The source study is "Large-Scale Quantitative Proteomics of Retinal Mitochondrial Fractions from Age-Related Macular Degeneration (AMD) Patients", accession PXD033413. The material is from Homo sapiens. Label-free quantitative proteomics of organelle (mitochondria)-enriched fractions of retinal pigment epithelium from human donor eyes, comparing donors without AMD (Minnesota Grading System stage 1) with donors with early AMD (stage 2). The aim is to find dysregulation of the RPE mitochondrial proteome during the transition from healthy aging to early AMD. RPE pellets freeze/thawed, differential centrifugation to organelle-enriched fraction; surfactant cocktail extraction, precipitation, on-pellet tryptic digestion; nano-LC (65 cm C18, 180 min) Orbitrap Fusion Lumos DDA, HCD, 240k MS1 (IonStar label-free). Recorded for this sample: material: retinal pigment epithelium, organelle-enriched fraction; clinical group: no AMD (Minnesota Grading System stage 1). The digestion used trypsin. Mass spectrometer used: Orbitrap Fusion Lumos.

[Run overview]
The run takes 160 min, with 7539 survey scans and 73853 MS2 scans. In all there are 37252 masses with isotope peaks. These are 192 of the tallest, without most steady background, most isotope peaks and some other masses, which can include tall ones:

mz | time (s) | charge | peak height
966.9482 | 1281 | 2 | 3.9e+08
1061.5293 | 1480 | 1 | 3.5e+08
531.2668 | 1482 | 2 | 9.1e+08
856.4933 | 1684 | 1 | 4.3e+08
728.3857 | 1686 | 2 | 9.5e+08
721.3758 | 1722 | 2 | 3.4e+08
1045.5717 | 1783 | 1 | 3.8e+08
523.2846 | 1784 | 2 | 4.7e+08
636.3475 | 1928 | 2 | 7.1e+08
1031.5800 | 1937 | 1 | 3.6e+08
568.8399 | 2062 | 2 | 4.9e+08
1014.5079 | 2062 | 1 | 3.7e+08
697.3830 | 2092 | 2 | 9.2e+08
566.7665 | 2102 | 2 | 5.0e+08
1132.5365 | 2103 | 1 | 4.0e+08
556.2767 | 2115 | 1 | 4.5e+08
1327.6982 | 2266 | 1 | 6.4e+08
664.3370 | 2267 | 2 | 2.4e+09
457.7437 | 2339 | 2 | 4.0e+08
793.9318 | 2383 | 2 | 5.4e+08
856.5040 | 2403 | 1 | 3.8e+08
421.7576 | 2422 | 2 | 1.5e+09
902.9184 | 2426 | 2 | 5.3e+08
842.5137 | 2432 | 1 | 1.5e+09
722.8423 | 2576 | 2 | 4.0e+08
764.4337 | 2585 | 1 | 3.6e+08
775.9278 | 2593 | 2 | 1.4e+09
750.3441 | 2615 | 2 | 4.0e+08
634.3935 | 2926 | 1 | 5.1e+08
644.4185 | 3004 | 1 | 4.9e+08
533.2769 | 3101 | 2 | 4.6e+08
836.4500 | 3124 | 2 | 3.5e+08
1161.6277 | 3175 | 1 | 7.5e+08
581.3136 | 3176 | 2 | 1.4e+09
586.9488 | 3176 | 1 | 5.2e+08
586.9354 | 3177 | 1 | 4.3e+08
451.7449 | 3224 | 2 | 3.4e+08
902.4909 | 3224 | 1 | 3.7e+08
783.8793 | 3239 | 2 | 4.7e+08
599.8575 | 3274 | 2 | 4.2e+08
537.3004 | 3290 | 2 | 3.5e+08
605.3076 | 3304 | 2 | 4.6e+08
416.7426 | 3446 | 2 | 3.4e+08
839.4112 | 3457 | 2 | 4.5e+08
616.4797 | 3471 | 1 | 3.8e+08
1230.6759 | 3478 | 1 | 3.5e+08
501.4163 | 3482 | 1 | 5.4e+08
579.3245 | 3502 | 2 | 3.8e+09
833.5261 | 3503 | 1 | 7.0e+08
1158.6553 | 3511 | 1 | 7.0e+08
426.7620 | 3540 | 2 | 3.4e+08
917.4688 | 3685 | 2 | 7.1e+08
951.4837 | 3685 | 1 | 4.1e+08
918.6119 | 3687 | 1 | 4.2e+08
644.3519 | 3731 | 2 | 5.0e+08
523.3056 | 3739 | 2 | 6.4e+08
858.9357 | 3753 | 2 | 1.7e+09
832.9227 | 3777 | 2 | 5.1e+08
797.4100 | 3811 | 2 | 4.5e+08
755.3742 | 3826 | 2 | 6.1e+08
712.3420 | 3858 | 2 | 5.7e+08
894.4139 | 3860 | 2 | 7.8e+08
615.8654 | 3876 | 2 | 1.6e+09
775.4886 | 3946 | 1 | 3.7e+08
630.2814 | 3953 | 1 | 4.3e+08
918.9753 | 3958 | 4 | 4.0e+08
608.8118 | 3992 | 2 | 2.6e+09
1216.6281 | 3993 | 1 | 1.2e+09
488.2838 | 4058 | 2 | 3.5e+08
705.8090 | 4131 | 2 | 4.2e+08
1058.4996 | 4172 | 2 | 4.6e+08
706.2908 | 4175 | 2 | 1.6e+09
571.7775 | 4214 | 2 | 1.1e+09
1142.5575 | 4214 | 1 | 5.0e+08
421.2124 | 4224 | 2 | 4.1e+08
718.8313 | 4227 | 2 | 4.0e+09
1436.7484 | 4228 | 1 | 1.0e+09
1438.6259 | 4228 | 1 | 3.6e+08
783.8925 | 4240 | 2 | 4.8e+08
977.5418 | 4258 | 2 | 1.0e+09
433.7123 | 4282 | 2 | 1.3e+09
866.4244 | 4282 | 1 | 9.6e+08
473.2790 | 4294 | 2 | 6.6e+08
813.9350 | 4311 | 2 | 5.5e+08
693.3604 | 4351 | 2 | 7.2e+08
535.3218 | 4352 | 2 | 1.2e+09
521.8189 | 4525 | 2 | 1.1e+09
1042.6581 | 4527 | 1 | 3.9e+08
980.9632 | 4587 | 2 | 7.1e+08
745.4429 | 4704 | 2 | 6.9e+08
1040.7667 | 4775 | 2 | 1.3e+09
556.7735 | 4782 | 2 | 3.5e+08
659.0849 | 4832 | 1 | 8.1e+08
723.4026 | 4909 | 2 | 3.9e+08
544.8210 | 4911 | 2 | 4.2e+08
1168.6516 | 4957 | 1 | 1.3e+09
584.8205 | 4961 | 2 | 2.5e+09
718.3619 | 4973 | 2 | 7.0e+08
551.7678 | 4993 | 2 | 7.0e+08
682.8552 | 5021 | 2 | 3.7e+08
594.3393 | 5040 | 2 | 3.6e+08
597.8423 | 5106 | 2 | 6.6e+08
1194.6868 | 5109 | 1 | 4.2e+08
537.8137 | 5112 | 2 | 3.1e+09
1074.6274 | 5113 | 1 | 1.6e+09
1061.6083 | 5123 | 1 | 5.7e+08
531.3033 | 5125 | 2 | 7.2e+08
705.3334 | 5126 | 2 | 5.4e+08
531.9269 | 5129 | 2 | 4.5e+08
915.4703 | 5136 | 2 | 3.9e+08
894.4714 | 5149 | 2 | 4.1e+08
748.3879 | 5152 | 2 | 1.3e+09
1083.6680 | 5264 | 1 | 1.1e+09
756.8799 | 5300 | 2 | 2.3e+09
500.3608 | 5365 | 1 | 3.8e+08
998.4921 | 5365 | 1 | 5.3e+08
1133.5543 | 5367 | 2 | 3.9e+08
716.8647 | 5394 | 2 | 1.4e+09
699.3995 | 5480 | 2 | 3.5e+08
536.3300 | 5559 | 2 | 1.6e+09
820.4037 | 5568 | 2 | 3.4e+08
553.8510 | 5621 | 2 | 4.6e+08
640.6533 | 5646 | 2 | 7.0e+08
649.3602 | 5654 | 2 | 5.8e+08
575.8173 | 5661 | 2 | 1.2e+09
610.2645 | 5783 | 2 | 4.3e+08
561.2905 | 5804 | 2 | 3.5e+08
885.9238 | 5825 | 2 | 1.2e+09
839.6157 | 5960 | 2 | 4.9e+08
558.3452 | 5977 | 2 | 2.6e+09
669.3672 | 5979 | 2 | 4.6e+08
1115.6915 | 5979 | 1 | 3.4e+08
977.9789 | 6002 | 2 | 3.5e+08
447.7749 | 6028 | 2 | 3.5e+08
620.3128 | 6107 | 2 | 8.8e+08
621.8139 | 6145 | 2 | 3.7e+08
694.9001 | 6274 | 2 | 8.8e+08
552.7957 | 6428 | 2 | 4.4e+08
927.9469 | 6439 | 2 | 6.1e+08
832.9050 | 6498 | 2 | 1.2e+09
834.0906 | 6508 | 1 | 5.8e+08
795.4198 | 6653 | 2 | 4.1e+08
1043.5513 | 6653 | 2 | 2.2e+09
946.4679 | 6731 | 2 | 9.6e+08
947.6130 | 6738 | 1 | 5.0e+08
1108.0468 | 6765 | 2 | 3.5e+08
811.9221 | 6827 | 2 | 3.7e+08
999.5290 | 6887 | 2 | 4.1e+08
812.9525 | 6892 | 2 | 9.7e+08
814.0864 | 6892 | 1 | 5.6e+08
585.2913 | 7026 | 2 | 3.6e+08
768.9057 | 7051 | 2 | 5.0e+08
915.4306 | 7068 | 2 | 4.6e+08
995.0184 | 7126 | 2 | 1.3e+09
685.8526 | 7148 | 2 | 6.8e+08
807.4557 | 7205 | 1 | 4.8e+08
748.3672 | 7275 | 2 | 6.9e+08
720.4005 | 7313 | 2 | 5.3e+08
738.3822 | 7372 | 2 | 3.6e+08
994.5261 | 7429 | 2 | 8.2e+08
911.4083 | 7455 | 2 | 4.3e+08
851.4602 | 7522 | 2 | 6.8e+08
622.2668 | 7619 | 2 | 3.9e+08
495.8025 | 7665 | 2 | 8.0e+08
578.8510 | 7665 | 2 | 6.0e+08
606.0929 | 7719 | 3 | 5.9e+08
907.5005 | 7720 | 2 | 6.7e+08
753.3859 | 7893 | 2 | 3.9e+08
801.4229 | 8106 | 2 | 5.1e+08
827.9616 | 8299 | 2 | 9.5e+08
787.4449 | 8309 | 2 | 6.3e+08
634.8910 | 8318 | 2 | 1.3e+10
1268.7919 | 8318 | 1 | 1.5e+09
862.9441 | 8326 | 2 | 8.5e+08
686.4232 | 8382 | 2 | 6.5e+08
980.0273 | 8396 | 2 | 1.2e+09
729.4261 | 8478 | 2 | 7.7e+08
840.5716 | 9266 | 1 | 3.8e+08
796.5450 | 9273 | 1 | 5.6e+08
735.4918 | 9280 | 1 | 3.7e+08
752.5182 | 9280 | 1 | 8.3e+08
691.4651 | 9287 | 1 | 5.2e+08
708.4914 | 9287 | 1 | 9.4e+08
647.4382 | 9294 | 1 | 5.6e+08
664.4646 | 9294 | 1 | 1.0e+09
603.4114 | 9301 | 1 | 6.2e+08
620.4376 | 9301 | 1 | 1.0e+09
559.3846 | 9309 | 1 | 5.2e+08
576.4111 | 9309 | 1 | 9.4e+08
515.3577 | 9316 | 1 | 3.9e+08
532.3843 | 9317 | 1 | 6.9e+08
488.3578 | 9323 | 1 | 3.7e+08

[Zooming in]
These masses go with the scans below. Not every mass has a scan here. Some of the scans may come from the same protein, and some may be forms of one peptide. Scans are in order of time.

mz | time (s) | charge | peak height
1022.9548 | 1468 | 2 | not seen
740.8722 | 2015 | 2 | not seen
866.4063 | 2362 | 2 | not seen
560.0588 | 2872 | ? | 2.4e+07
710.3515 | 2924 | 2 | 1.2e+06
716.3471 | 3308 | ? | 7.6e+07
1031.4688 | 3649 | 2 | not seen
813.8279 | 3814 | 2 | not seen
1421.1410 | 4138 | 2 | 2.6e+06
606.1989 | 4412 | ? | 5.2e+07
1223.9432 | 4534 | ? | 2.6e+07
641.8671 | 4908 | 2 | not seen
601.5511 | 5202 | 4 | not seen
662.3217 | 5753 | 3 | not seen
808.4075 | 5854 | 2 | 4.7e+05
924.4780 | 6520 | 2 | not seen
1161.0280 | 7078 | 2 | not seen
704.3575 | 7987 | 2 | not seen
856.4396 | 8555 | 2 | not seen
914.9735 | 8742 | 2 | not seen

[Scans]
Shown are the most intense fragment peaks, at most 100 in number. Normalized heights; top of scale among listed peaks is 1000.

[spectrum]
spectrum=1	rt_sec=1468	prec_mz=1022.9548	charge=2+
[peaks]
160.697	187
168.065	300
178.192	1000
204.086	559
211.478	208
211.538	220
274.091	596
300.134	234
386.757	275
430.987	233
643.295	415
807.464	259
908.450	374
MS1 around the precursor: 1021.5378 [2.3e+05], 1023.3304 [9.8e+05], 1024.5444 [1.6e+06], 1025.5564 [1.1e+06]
Identified fragments:
m/z 643.30: y5+
m/z 908.45: y7+ +HK
m/z 300.13: b3+ +NGQ
Call: NGQVC[Carbamidomethyl]FSTQDHKPC[Carbamidomethyl]NPR
Probability: 0.60
Source protein: Protein phosphatase 1B (PPM1B, O75688), if the peptide is right

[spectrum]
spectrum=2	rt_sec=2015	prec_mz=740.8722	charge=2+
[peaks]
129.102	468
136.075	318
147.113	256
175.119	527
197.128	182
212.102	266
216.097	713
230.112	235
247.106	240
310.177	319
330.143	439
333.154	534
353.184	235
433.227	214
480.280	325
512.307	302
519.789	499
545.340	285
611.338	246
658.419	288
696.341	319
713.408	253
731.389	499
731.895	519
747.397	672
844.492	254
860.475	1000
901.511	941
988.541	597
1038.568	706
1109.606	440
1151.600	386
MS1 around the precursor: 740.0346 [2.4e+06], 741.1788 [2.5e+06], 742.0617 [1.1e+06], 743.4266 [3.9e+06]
Identified fragments:
m/z 147.11: y1+ +K
m/z 545.34: y4+ +ELR
m/z 747.40: y6+ +SD
m/z 860.48: y7+ +L
m/z 988.54: y8+ +Q
m/z 1151.60: y9+ +Y
m/z 216.10: b2+ +TN
m/z 330.14: b3+ +N
m/z 129.10: y1-H2O+
m/z 136.08: Y immonium
Call: TNNYQLSDELRK
Probability: 0.99
Source protein: GRIP1-associated protein 1 (GRIPAP1, Q4V328)
Apparently also in the isolation window: ELQAHGADELLKR/2 at m/z 740.40, with y1+ 175.12, y7+ 844.49, y8+ 901.51, y9+ 1038.57, y10+ 1109.61

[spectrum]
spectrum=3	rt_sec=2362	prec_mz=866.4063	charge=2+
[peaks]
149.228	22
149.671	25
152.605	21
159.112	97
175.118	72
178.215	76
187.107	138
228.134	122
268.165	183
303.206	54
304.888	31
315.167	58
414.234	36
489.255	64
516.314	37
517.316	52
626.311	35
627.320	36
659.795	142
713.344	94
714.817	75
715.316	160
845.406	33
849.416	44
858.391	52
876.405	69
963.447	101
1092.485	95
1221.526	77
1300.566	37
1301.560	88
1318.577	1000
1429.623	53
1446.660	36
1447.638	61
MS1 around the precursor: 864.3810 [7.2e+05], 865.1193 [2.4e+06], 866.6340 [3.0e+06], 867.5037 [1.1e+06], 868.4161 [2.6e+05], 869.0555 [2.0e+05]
Identified fragments:
m/z 175.12: y1+ +R
m/z 489.26: y3+ +WQ
m/z 626.31: y4+ +H
m/z 713.34: y5+ +S
m/z 876.41: y6+ +Y
m/z 963.45: y7+ +S
m/z 1092.49: y8+ +E
m/z 1221.53: y9+ +E
m/z 1318.58: y10+ +P
m/z 659.80: y10++
m/z 187.11: b2+ +VS
m/z 414.23: b4+ +VQ
m/z 1429.62: b12+
m/z 715.32: b12++
m/z 858.39: y6-H2O+
m/z 1300.57: y10-H2O+
m/z 1301.56: y10-NH3+
m/z 714.82: y11-H2O++
m/z 268.17: b3-H2O+
m/z 159.11: a2+
m/z 228.13: VQ internal
m/z 315.17: SVQ internal
Call: VSVQPEESYSHWQR
Probability: 0.99
Source protein: Sulfite oxidase, mitochondrial (SUOX, P51687)

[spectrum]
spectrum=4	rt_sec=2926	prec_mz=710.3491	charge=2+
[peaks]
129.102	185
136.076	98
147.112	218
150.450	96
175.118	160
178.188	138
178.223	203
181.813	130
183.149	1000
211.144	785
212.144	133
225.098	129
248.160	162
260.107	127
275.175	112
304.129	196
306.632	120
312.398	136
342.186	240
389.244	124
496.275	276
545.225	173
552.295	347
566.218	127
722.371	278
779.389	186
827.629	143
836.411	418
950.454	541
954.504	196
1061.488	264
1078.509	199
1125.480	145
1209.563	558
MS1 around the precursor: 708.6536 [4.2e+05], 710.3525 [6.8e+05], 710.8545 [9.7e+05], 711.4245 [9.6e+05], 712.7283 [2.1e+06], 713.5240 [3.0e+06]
Identified fragments:
m/z 147.11: y1+ +K
m/z 248.16: y2+ +T
m/z 496.28: y4+ +TF
m/z 722.37: y6+ +PE
m/z 779.39: y7+ +G
m/z 836.41: y8+ +G
m/z 950.45: y9+ +N
m/z 1078.51: y10+ +Q
m/z 1209.56: y11+ +M
m/z 211.14: b2+ +PL
m/z 342.19: b3+ +M
m/z 129.10: y1-H2O+
m/z 1061.49: y10-NH3+
m/z 183.15: a2+
m/z 260.11: MQ internal
Call: PLMQNGGPETFTK
Probability: 0.99
Source protein: Retinal-specific phospholipid-transporting ATPase ABCA4 (ABCA4, P78363)

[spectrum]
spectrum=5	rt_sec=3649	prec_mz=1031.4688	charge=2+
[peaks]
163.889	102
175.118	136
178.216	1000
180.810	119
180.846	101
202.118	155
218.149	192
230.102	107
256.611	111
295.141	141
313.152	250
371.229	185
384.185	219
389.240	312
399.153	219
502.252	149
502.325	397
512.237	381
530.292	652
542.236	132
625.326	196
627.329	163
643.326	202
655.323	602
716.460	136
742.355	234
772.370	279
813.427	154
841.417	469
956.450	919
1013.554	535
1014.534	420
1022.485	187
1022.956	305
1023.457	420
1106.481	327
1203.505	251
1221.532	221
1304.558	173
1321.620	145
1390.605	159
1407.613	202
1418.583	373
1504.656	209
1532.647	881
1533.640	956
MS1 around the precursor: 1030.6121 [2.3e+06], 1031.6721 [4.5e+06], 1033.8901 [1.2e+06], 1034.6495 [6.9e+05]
Identified fragments:
m/z 218.15: y2+ +AK
m/z 530.29: y5+ +PSQ
m/z 1106.48: y10+
m/z 1221.53: y11+ +D
m/z 1407.61: y13+ +SV
m/z 542.24: b4+
m/z 655.32: b5+ +L
m/z 742.36: b6+ +S
m/z 841.42: b7+ +V
m/z 956.45: b8+ +D
m/z 1203.51: b10+ +C[Carbamidomethyl]S
m/z 1304.56: b11+ +T
m/z 1418.58: b12+ +N
m/z 1532.65: b13+ +N
m/z 1390.61: y13-NH3+
m/z 627.33: a5+
m/z 813.43: a7+
m/z 1504.66: a13+
m/z 1022.96: precursor-NH3++
m/z 295.14: PSQ-H2O internal
m/z 313.15: PSQ internal
m/z 384.19: PSQA internal
m/z 1023.46: precursor-NH3++ isotope
m/z 1533.64: b13+ isotope
Call: C[Pyro-carbamidomethyl]REILSVDC[Carbamidomethyl]STNNPSQAK
Probability: 0.70
Source protein: Clusterin (CLU, P10909), if the peptide is right

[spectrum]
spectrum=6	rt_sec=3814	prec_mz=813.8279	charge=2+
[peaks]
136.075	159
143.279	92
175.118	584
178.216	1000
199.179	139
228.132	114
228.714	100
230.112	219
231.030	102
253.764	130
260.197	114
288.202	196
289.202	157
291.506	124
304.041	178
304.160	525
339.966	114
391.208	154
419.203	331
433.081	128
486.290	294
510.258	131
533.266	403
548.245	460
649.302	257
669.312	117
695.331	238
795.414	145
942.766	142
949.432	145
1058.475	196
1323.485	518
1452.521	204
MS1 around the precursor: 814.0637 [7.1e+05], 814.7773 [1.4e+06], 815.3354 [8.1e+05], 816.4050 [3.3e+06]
Identified fragments:
m/z 175.12: y1+ +R
m/z 304.16: y2+ +E
m/z 695.33: y5+ +YVE
m/z 533.27: y8++ +VRD
m/z 304.04: b2+ +C[Pyro-carbamidomethyl]C[Carbamidomethyl]
m/z 433.08: b3+ +E
m/z 1323.49: b10+
m/z 1452.52: b11+ +E
m/z 949.43: y7-NH3+
m/z 136.08: Y immonium
Call: C[Pyro-carbamidomethyl]C[Carbamidomethyl]EEVRDYVEER
Probability: 0.90
Source protein: Guanine nucleotide-binding protein G(T) subunit gamma-T1 (GNGT1, P63211)

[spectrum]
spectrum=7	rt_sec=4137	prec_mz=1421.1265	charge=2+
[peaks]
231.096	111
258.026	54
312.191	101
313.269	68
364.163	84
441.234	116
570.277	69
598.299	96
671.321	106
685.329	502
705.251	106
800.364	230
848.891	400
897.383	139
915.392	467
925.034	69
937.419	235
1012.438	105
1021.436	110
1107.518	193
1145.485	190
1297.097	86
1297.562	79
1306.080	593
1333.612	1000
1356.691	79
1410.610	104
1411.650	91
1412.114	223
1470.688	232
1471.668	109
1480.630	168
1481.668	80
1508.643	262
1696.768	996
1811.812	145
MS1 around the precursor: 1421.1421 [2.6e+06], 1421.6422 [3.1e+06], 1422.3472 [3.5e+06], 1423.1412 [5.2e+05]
Identified fragments:
m/z 598.30: y4+
m/z 685.33: y5+ +S
m/z 937.42: y7+ +HD
m/z 1107.52: y9+ +GI
m/z 1333.61: y11+ +PE
m/z 1470.69: y12+ +H
m/z 1696.77: y14+ +PE
m/z 848.89: y14++
m/z 1811.81: y15+ +D
m/z 1306.08: y22++
m/z 231.10: b2+ +TE
m/z 441.23: b4+ +PL
m/z 671.32: b6+ +TE
m/z 800.36: b7+ +E
m/z 1145.49: b10+ +TED
m/z 1508.64: b13+ +PEH
m/z 1021.44: b18++
m/z 897.38: y15-H2O++
m/z 1297.56: y22-NH3++
m/z 1012.44: b9-H2O+
m/z 1412.11: precursor-H2O++
m/z 312.19: PLT internal
m/z 364.16: PEH internal
m/z 570.28: PLTEE internal
Call: TEPLTEETEDPEHPEGIHDSFFER
Probability: 0.99
Source protein: Retinal-specific phospholipid-transporting ATPase ABCA4 (ABCA4, P78363)

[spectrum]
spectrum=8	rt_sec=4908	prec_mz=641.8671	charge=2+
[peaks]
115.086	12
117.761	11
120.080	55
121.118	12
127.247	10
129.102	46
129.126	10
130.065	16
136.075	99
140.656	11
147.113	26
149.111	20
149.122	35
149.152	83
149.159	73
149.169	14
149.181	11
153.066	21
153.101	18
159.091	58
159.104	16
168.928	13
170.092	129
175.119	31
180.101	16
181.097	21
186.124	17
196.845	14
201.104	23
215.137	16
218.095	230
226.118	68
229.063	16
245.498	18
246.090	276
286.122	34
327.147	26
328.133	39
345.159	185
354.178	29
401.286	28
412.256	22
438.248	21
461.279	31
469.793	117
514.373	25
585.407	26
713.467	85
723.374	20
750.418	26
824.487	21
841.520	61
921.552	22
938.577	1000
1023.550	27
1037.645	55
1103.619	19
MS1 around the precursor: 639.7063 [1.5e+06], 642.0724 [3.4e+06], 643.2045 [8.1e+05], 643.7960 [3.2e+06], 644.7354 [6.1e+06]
Identified fragments:
m/z 401.29: y3+ +VIR[Methyl]
m/z 514.37: y4+ +L
m/z 585.41: y5+ +A
m/z 713.47: y6+ +Q
m/z 841.52: y7+ +Q
m/z 938.58: y8+ +P
m/z 469.79: y8++
m/z 1037.65: y9+ +V
m/z 246.09: b2+ +NM
m/z 345.16: b3+ +V
m/z 921.55: y8-NH3+
m/z 461.28: y8-NH3++
m/z 229.06: b2-NH3+
m/z 327.15: b3-H2O+
m/z 328.13: b3-NH3+
m/z 218.10: a2+
m/z 226.12: PQ internal
m/z 354.18: PQQ internal
m/z 412.26: QALV internal
Call: NMVPQQALVIR[Methyl]
Probability: 0.50
Source protein: Sodium/potassium-transporting ATPase subunit alpha-1 (ATP1A1, P05023) (or a close relative), if the peptide is right

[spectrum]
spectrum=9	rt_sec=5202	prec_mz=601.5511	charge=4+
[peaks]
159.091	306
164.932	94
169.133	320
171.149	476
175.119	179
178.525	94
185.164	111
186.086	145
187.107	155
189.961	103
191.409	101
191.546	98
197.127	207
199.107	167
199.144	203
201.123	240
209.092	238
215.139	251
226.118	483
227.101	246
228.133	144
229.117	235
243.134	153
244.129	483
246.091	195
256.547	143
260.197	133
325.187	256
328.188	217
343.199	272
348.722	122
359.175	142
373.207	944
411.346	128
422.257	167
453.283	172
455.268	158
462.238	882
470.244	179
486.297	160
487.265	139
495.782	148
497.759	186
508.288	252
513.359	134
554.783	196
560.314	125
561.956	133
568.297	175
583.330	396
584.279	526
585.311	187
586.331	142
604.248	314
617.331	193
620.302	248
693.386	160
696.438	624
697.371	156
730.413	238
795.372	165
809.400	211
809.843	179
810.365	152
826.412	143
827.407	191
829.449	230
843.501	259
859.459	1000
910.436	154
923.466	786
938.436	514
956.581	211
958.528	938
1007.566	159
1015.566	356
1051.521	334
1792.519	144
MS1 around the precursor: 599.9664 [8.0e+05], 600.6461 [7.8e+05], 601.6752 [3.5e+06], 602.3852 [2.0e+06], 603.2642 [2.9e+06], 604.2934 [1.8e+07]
Identified fragments:
m/z 175.12: y1+ +R
m/z 697.37: y6+
m/z 826.41: y7+ +E
m/z 923.47: y8+ +P
m/z 462.24: y8++
m/z 497.76: y9++ +A
m/z 554.78: y10++ +N
m/z 620.30: y11++ +M
m/z 809.40: b6+
m/z 938.44: b7+ +E
m/z 1051.52: b8+ +L
m/z 910.44: a7+
Call: VYRDFQELLMNAPESQHLGR
Probability: 0.99
Source protein: Retinal-specific phospholipid-transporting ATPase ABCA4 (ABCA4, P78363)

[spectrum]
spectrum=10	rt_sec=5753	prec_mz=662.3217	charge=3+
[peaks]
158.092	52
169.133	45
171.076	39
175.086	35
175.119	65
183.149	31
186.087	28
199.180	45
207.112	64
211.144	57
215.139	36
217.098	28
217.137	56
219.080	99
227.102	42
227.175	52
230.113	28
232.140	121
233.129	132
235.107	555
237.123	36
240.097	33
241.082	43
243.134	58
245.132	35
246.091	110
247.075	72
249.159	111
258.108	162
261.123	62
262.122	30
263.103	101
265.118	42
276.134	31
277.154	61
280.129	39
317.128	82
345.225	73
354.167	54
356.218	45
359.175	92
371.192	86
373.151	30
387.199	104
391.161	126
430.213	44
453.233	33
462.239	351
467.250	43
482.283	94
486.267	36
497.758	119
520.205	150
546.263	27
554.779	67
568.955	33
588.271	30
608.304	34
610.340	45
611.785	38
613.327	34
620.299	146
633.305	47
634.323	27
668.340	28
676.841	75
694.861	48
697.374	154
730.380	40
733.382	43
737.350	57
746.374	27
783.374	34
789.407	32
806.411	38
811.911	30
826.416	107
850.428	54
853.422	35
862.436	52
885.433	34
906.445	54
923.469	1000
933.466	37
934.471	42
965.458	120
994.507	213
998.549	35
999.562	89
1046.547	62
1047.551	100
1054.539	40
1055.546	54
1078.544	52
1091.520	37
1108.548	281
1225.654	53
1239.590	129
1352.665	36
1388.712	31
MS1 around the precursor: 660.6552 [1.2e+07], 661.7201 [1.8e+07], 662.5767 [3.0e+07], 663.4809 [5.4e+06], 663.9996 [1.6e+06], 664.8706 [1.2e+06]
Relative to scan 9, this peptide measures about 418.23 Da lighter. Recurring here: that scan's y1+, y6+, y7+, y8+, y8++, y9++, y10++ and y11++. Moved by the same mass: that scan's b6+ to 391.16 (b3+ here), b7+ to 520.21 (b4+ here).
Identified fragments:
m/z 175.12: y1+ +R
m/z 232.14: y2+ +G
m/z 345.23: y3+ +L
m/z 482.28: y4+ +H
m/z 610.34: y5+ +Q
m/z 697.37: y6+ +S
m/z 826.42: y7+ +E
m/z 923.47: y8+ +P
m/z 462.24: y8++
m/z 994.51: y9+ +A
m/z 497.76: y9++
m/z 1108.55: y10+ +N
m/z 554.78: y10++
m/z 1239.59: y11+ +M
m/z 620.30: y11++
m/z 1352.67: y12+ +L
m/z 676.84: y12++
m/z 733.38: y13++ +L
m/z 263.10: b2+ +DF
m/z 391.16: b3+ +Q
m/z 520.21: b4+ +E
m/z 746.37: b6+ +LL
m/z 158.09: y1-NH3+
m/z 906.45: y8-NH3+
m/z 453.23: y8-H2O++
m/z 1091.52: y10-NH3+
m/z 546.26: y10-NH3++
m/z 611.79: y11-NH3++
m/z 853.42: y15-NH3++
m/z 373.15: b3-H2O+
m/z 235.11: a2+
m/z 186.09: NA internal
m/z 199.18: LL-CO internal
m/z 215.14: EL-CO internal
m/z 217.14: LM-CO internal
m/z 227.10: PE internal
m/z 227.18: LL internal
m/z 230.11: QE-CO internal
m/z 240.10: QE-H2O internal
m/z 243.13: EL internal
m/z 245.13: LM internal
m/z 246.09: MN internal
m/z 258.11: QE internal
m/z 276.13: FQ internal
m/z 317.13: MNA internal
m/z 356.22: ELL internal
m/z 359.18: LMN internal
m/z 371.19: QEL internal
m/z 430.21: LMNA internal
Call: DFQELLMNAPESQHLGR
Probability: 0.99
Source protein: Retinal-specific phospholipid-transporting ATPase ABCA4 (ABCA4, P78363)

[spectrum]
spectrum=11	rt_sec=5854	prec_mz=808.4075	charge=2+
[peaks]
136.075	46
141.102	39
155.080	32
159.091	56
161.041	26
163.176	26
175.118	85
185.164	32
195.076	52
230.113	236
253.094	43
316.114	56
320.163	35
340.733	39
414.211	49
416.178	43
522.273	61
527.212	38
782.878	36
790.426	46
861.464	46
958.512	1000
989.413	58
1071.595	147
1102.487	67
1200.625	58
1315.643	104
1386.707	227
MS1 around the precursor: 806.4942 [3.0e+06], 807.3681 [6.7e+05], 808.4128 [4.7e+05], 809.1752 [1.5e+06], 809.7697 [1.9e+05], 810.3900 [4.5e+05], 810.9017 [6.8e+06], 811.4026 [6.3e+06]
Identified fragments:
m/z 175.12: y1+ +R
m/z 790.43: y7+
m/z 861.46: y8+ +A
m/z 958.51: y9+ +P
m/z 1071.60: y10+ +L
m/z 1200.63: y11+ +E
m/z 1315.64: y12+ +D
m/z 1386.71: y13+ +A
m/z 230.11: b2+ +TQ
m/z 416.18: b4+ +AD
m/z 527.21: b5-H2O+
m/z 316.11: ADE internal
Call: TQADELPAC[Carbamidomethyl]LLSAAR
Probability: 0.99
Source protein: Serine/threonine-protein kinase A-Raf (ARAF, P10398)

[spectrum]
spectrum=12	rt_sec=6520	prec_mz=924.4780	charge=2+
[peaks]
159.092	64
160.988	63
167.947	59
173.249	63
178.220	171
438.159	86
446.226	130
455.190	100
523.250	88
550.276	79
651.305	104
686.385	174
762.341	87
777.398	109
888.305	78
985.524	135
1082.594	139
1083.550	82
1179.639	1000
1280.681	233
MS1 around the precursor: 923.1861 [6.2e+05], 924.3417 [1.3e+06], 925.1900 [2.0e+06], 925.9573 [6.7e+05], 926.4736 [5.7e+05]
Identified fragments:
m/z 686.39: y5+
m/z 985.52: y8+ +PTT
m/z 1082.59: y9+ +P
m/z 1179.64: y10+ +P
m/z 1280.68: y11+ +T
m/z 455.19: b5+
m/z 438.16: b5-NH3+
m/z 651.31: b7-H2O+
m/z 159.09: W immonium
Call: DGPNALTPPPTTPE[Methyl]WIK
Probability: 0.35
Source protein: Sodium/potassium-transporting ATPase subunit alpha-1 (ATP1A1, P05023), if the peptide is right

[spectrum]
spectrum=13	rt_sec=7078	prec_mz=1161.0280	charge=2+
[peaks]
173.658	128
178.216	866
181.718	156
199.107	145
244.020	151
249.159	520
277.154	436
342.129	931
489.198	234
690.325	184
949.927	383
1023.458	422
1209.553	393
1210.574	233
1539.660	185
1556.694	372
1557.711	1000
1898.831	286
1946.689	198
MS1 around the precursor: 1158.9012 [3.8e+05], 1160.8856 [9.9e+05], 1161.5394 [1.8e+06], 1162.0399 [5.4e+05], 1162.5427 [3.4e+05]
Identified fragments:
m/z 690.33: y6+
m/z 1209.55: y11+
m/z 1556.69: y14+ +PSY
m/z 277.15: b2+ +YL
m/z 1539.66: y14-NH3+
m/z 249.16: a2+
m/z 342.13: PED internal
m/z 489.20: FPED internal
Call: YLFPEDPSYSSTMIDDEALK
Probability: 0.60
Source protein: 5'-AMP-activated protein kinase catalytic subunit alpha-1 (PRKAA1, Q13131), if the peptide is right

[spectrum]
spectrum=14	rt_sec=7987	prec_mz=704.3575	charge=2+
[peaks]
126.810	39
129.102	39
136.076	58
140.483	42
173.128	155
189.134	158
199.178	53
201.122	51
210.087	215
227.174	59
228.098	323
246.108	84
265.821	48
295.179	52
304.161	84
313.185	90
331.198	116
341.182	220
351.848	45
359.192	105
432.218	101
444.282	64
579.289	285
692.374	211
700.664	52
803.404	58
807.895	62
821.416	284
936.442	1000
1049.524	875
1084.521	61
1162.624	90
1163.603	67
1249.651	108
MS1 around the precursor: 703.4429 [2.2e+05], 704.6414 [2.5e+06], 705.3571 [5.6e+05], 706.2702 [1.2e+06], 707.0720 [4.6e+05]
Identified fragments:
m/z 189.13: y1+ +R[Methyl]
m/z 304.16: y2+ +D
m/z 432.22: y3+ +Q
m/z 579.29: y4+ +F
m/z 692.37: y5+ +L
m/z 821.42: y6+ +E
m/z 936.44: y7+ +D
m/z 1049.52: y8+ +I
m/z 1249.65: y10+ +SI
m/z 246.11: b3+ +ASS
m/z 359.19: b4+ +I
m/z 803.40: y6-H2O+
m/z 228.10: b3-H2O+
m/z 341.18: b4-H2O+
m/z 331.20: a4+
m/z 173.13: SI-CO internal
m/z 199.18: II-CO internal
m/z 201.12: SI internal
m/z 227.17: II internal
Call: ASSIIDELFQDR[Methyl]
Probability: 0.90
Source protein: Clusterin (CLU, P10909)

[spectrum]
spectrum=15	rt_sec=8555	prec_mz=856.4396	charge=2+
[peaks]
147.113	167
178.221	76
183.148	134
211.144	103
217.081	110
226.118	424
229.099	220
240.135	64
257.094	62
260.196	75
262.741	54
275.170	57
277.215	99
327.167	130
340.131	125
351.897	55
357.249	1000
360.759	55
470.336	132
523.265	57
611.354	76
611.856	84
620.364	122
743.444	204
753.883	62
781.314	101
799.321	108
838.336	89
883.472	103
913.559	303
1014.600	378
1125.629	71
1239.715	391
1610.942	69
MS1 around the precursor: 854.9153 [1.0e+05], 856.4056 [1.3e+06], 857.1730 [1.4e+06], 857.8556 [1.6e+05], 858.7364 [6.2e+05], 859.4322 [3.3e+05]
Identified fragments: none made
Call: unassigned

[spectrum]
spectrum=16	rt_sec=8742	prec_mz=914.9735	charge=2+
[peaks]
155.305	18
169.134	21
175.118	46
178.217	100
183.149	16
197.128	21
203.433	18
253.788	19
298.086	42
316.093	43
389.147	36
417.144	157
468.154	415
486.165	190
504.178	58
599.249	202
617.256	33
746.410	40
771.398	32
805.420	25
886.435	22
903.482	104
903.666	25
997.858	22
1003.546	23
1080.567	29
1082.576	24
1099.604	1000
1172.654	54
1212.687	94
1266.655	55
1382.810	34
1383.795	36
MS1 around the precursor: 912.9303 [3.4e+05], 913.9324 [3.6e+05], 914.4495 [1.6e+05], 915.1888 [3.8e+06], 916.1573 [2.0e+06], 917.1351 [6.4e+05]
Identified fragments:
m/z 175.12: y1+ +R
m/z 903.48: y7+
m/z 1099.60: y9+ +PV
m/z 1212.69: y10+ +I
m/z 316.09: b3+ +C[Pyro-carbamidomethyl]TA
m/z 417.14: b4+ +T
m/z 504.18: b5+ +S
m/z 617.26: b6+ +L
m/z 1082.58: y9-NH3+
m/z 298.09: b3-H2O+
m/z 486.17: b5-H2O+
m/z 599.25: b6-H2O+
m/z 389.15: a4+
m/z 169.13: PV-CO internal
m/z 197.13: PV internal
Call: C[Pyro-carbamidomethyl]TATSLIPVGPIQWFR
Probability: 0.40
Source protein: Tyrosine-protein phosphatase non-receptor type substrate 1 (SIRPA, P78324), if the peptide is right

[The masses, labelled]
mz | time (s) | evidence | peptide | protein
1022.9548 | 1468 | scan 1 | NGQVC[Carbamidomethyl]FSTQDHKPC[Carbamidomethyl]NPR (uncertain) | PPM1B, if the peptide is right
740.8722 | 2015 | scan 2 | TNNYQLSDELRK | GRIPAP1
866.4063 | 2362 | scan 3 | VSVQPEESYSHWQR | SUOX
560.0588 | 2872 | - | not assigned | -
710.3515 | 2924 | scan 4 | PLMQNGGPETFTK | ABCA4
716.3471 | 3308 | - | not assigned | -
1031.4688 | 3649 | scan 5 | C[Pyro-carbamidomethyl]REILSVDC[Carbamidomethyl]STNNPSQAK (uncertain) | CLU, if the peptide is right
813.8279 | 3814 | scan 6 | C[Pyro-carbamidomethyl]C[Carbamidomethyl]EEVRDYVEER | GNGT1
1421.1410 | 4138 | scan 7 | TEPLTEETEDPEHPEGIHDSFFER | ABCA4
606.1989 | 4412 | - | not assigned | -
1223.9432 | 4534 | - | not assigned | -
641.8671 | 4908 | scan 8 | NMVPQQALVIR[Methyl] (uncertain) | ATP1A1 (or a close relative), if the peptide is right
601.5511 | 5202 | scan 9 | VYRDFQELLMNAPESQHLGR | ABCA4
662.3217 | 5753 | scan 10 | DFQELLMNAPESQHLGR | ABCA4
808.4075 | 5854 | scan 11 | TQADELPAC[Carbamidomethyl]LLSAAR | ARAF
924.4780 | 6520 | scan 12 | DGPNALTPPPTTPE[Methyl]WIK (only a guess) | ATP1A1, if the peptide is right
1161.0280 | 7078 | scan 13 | YLFPEDPSYSSTMIDDEALK (uncertain) | PRKAA1, if the peptide is right
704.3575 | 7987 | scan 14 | ASSIIDELFQDR[Methyl] | CLU
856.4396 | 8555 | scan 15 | not assigned | -
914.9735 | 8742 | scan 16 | C[Pyro-carbamidomethyl]TATSLIPVGPIQWFR (only a guess) | SIRPA, if the peptide is right

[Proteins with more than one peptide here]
- Scans 4, 7, 9 and 10: 4 peptides of Retinal-specific phospholipid-transporting ATPase ABCA4 (ABCA4, P78363). These scans cover residues 105-124, 302-314 and 897-920 of its 2273 residues.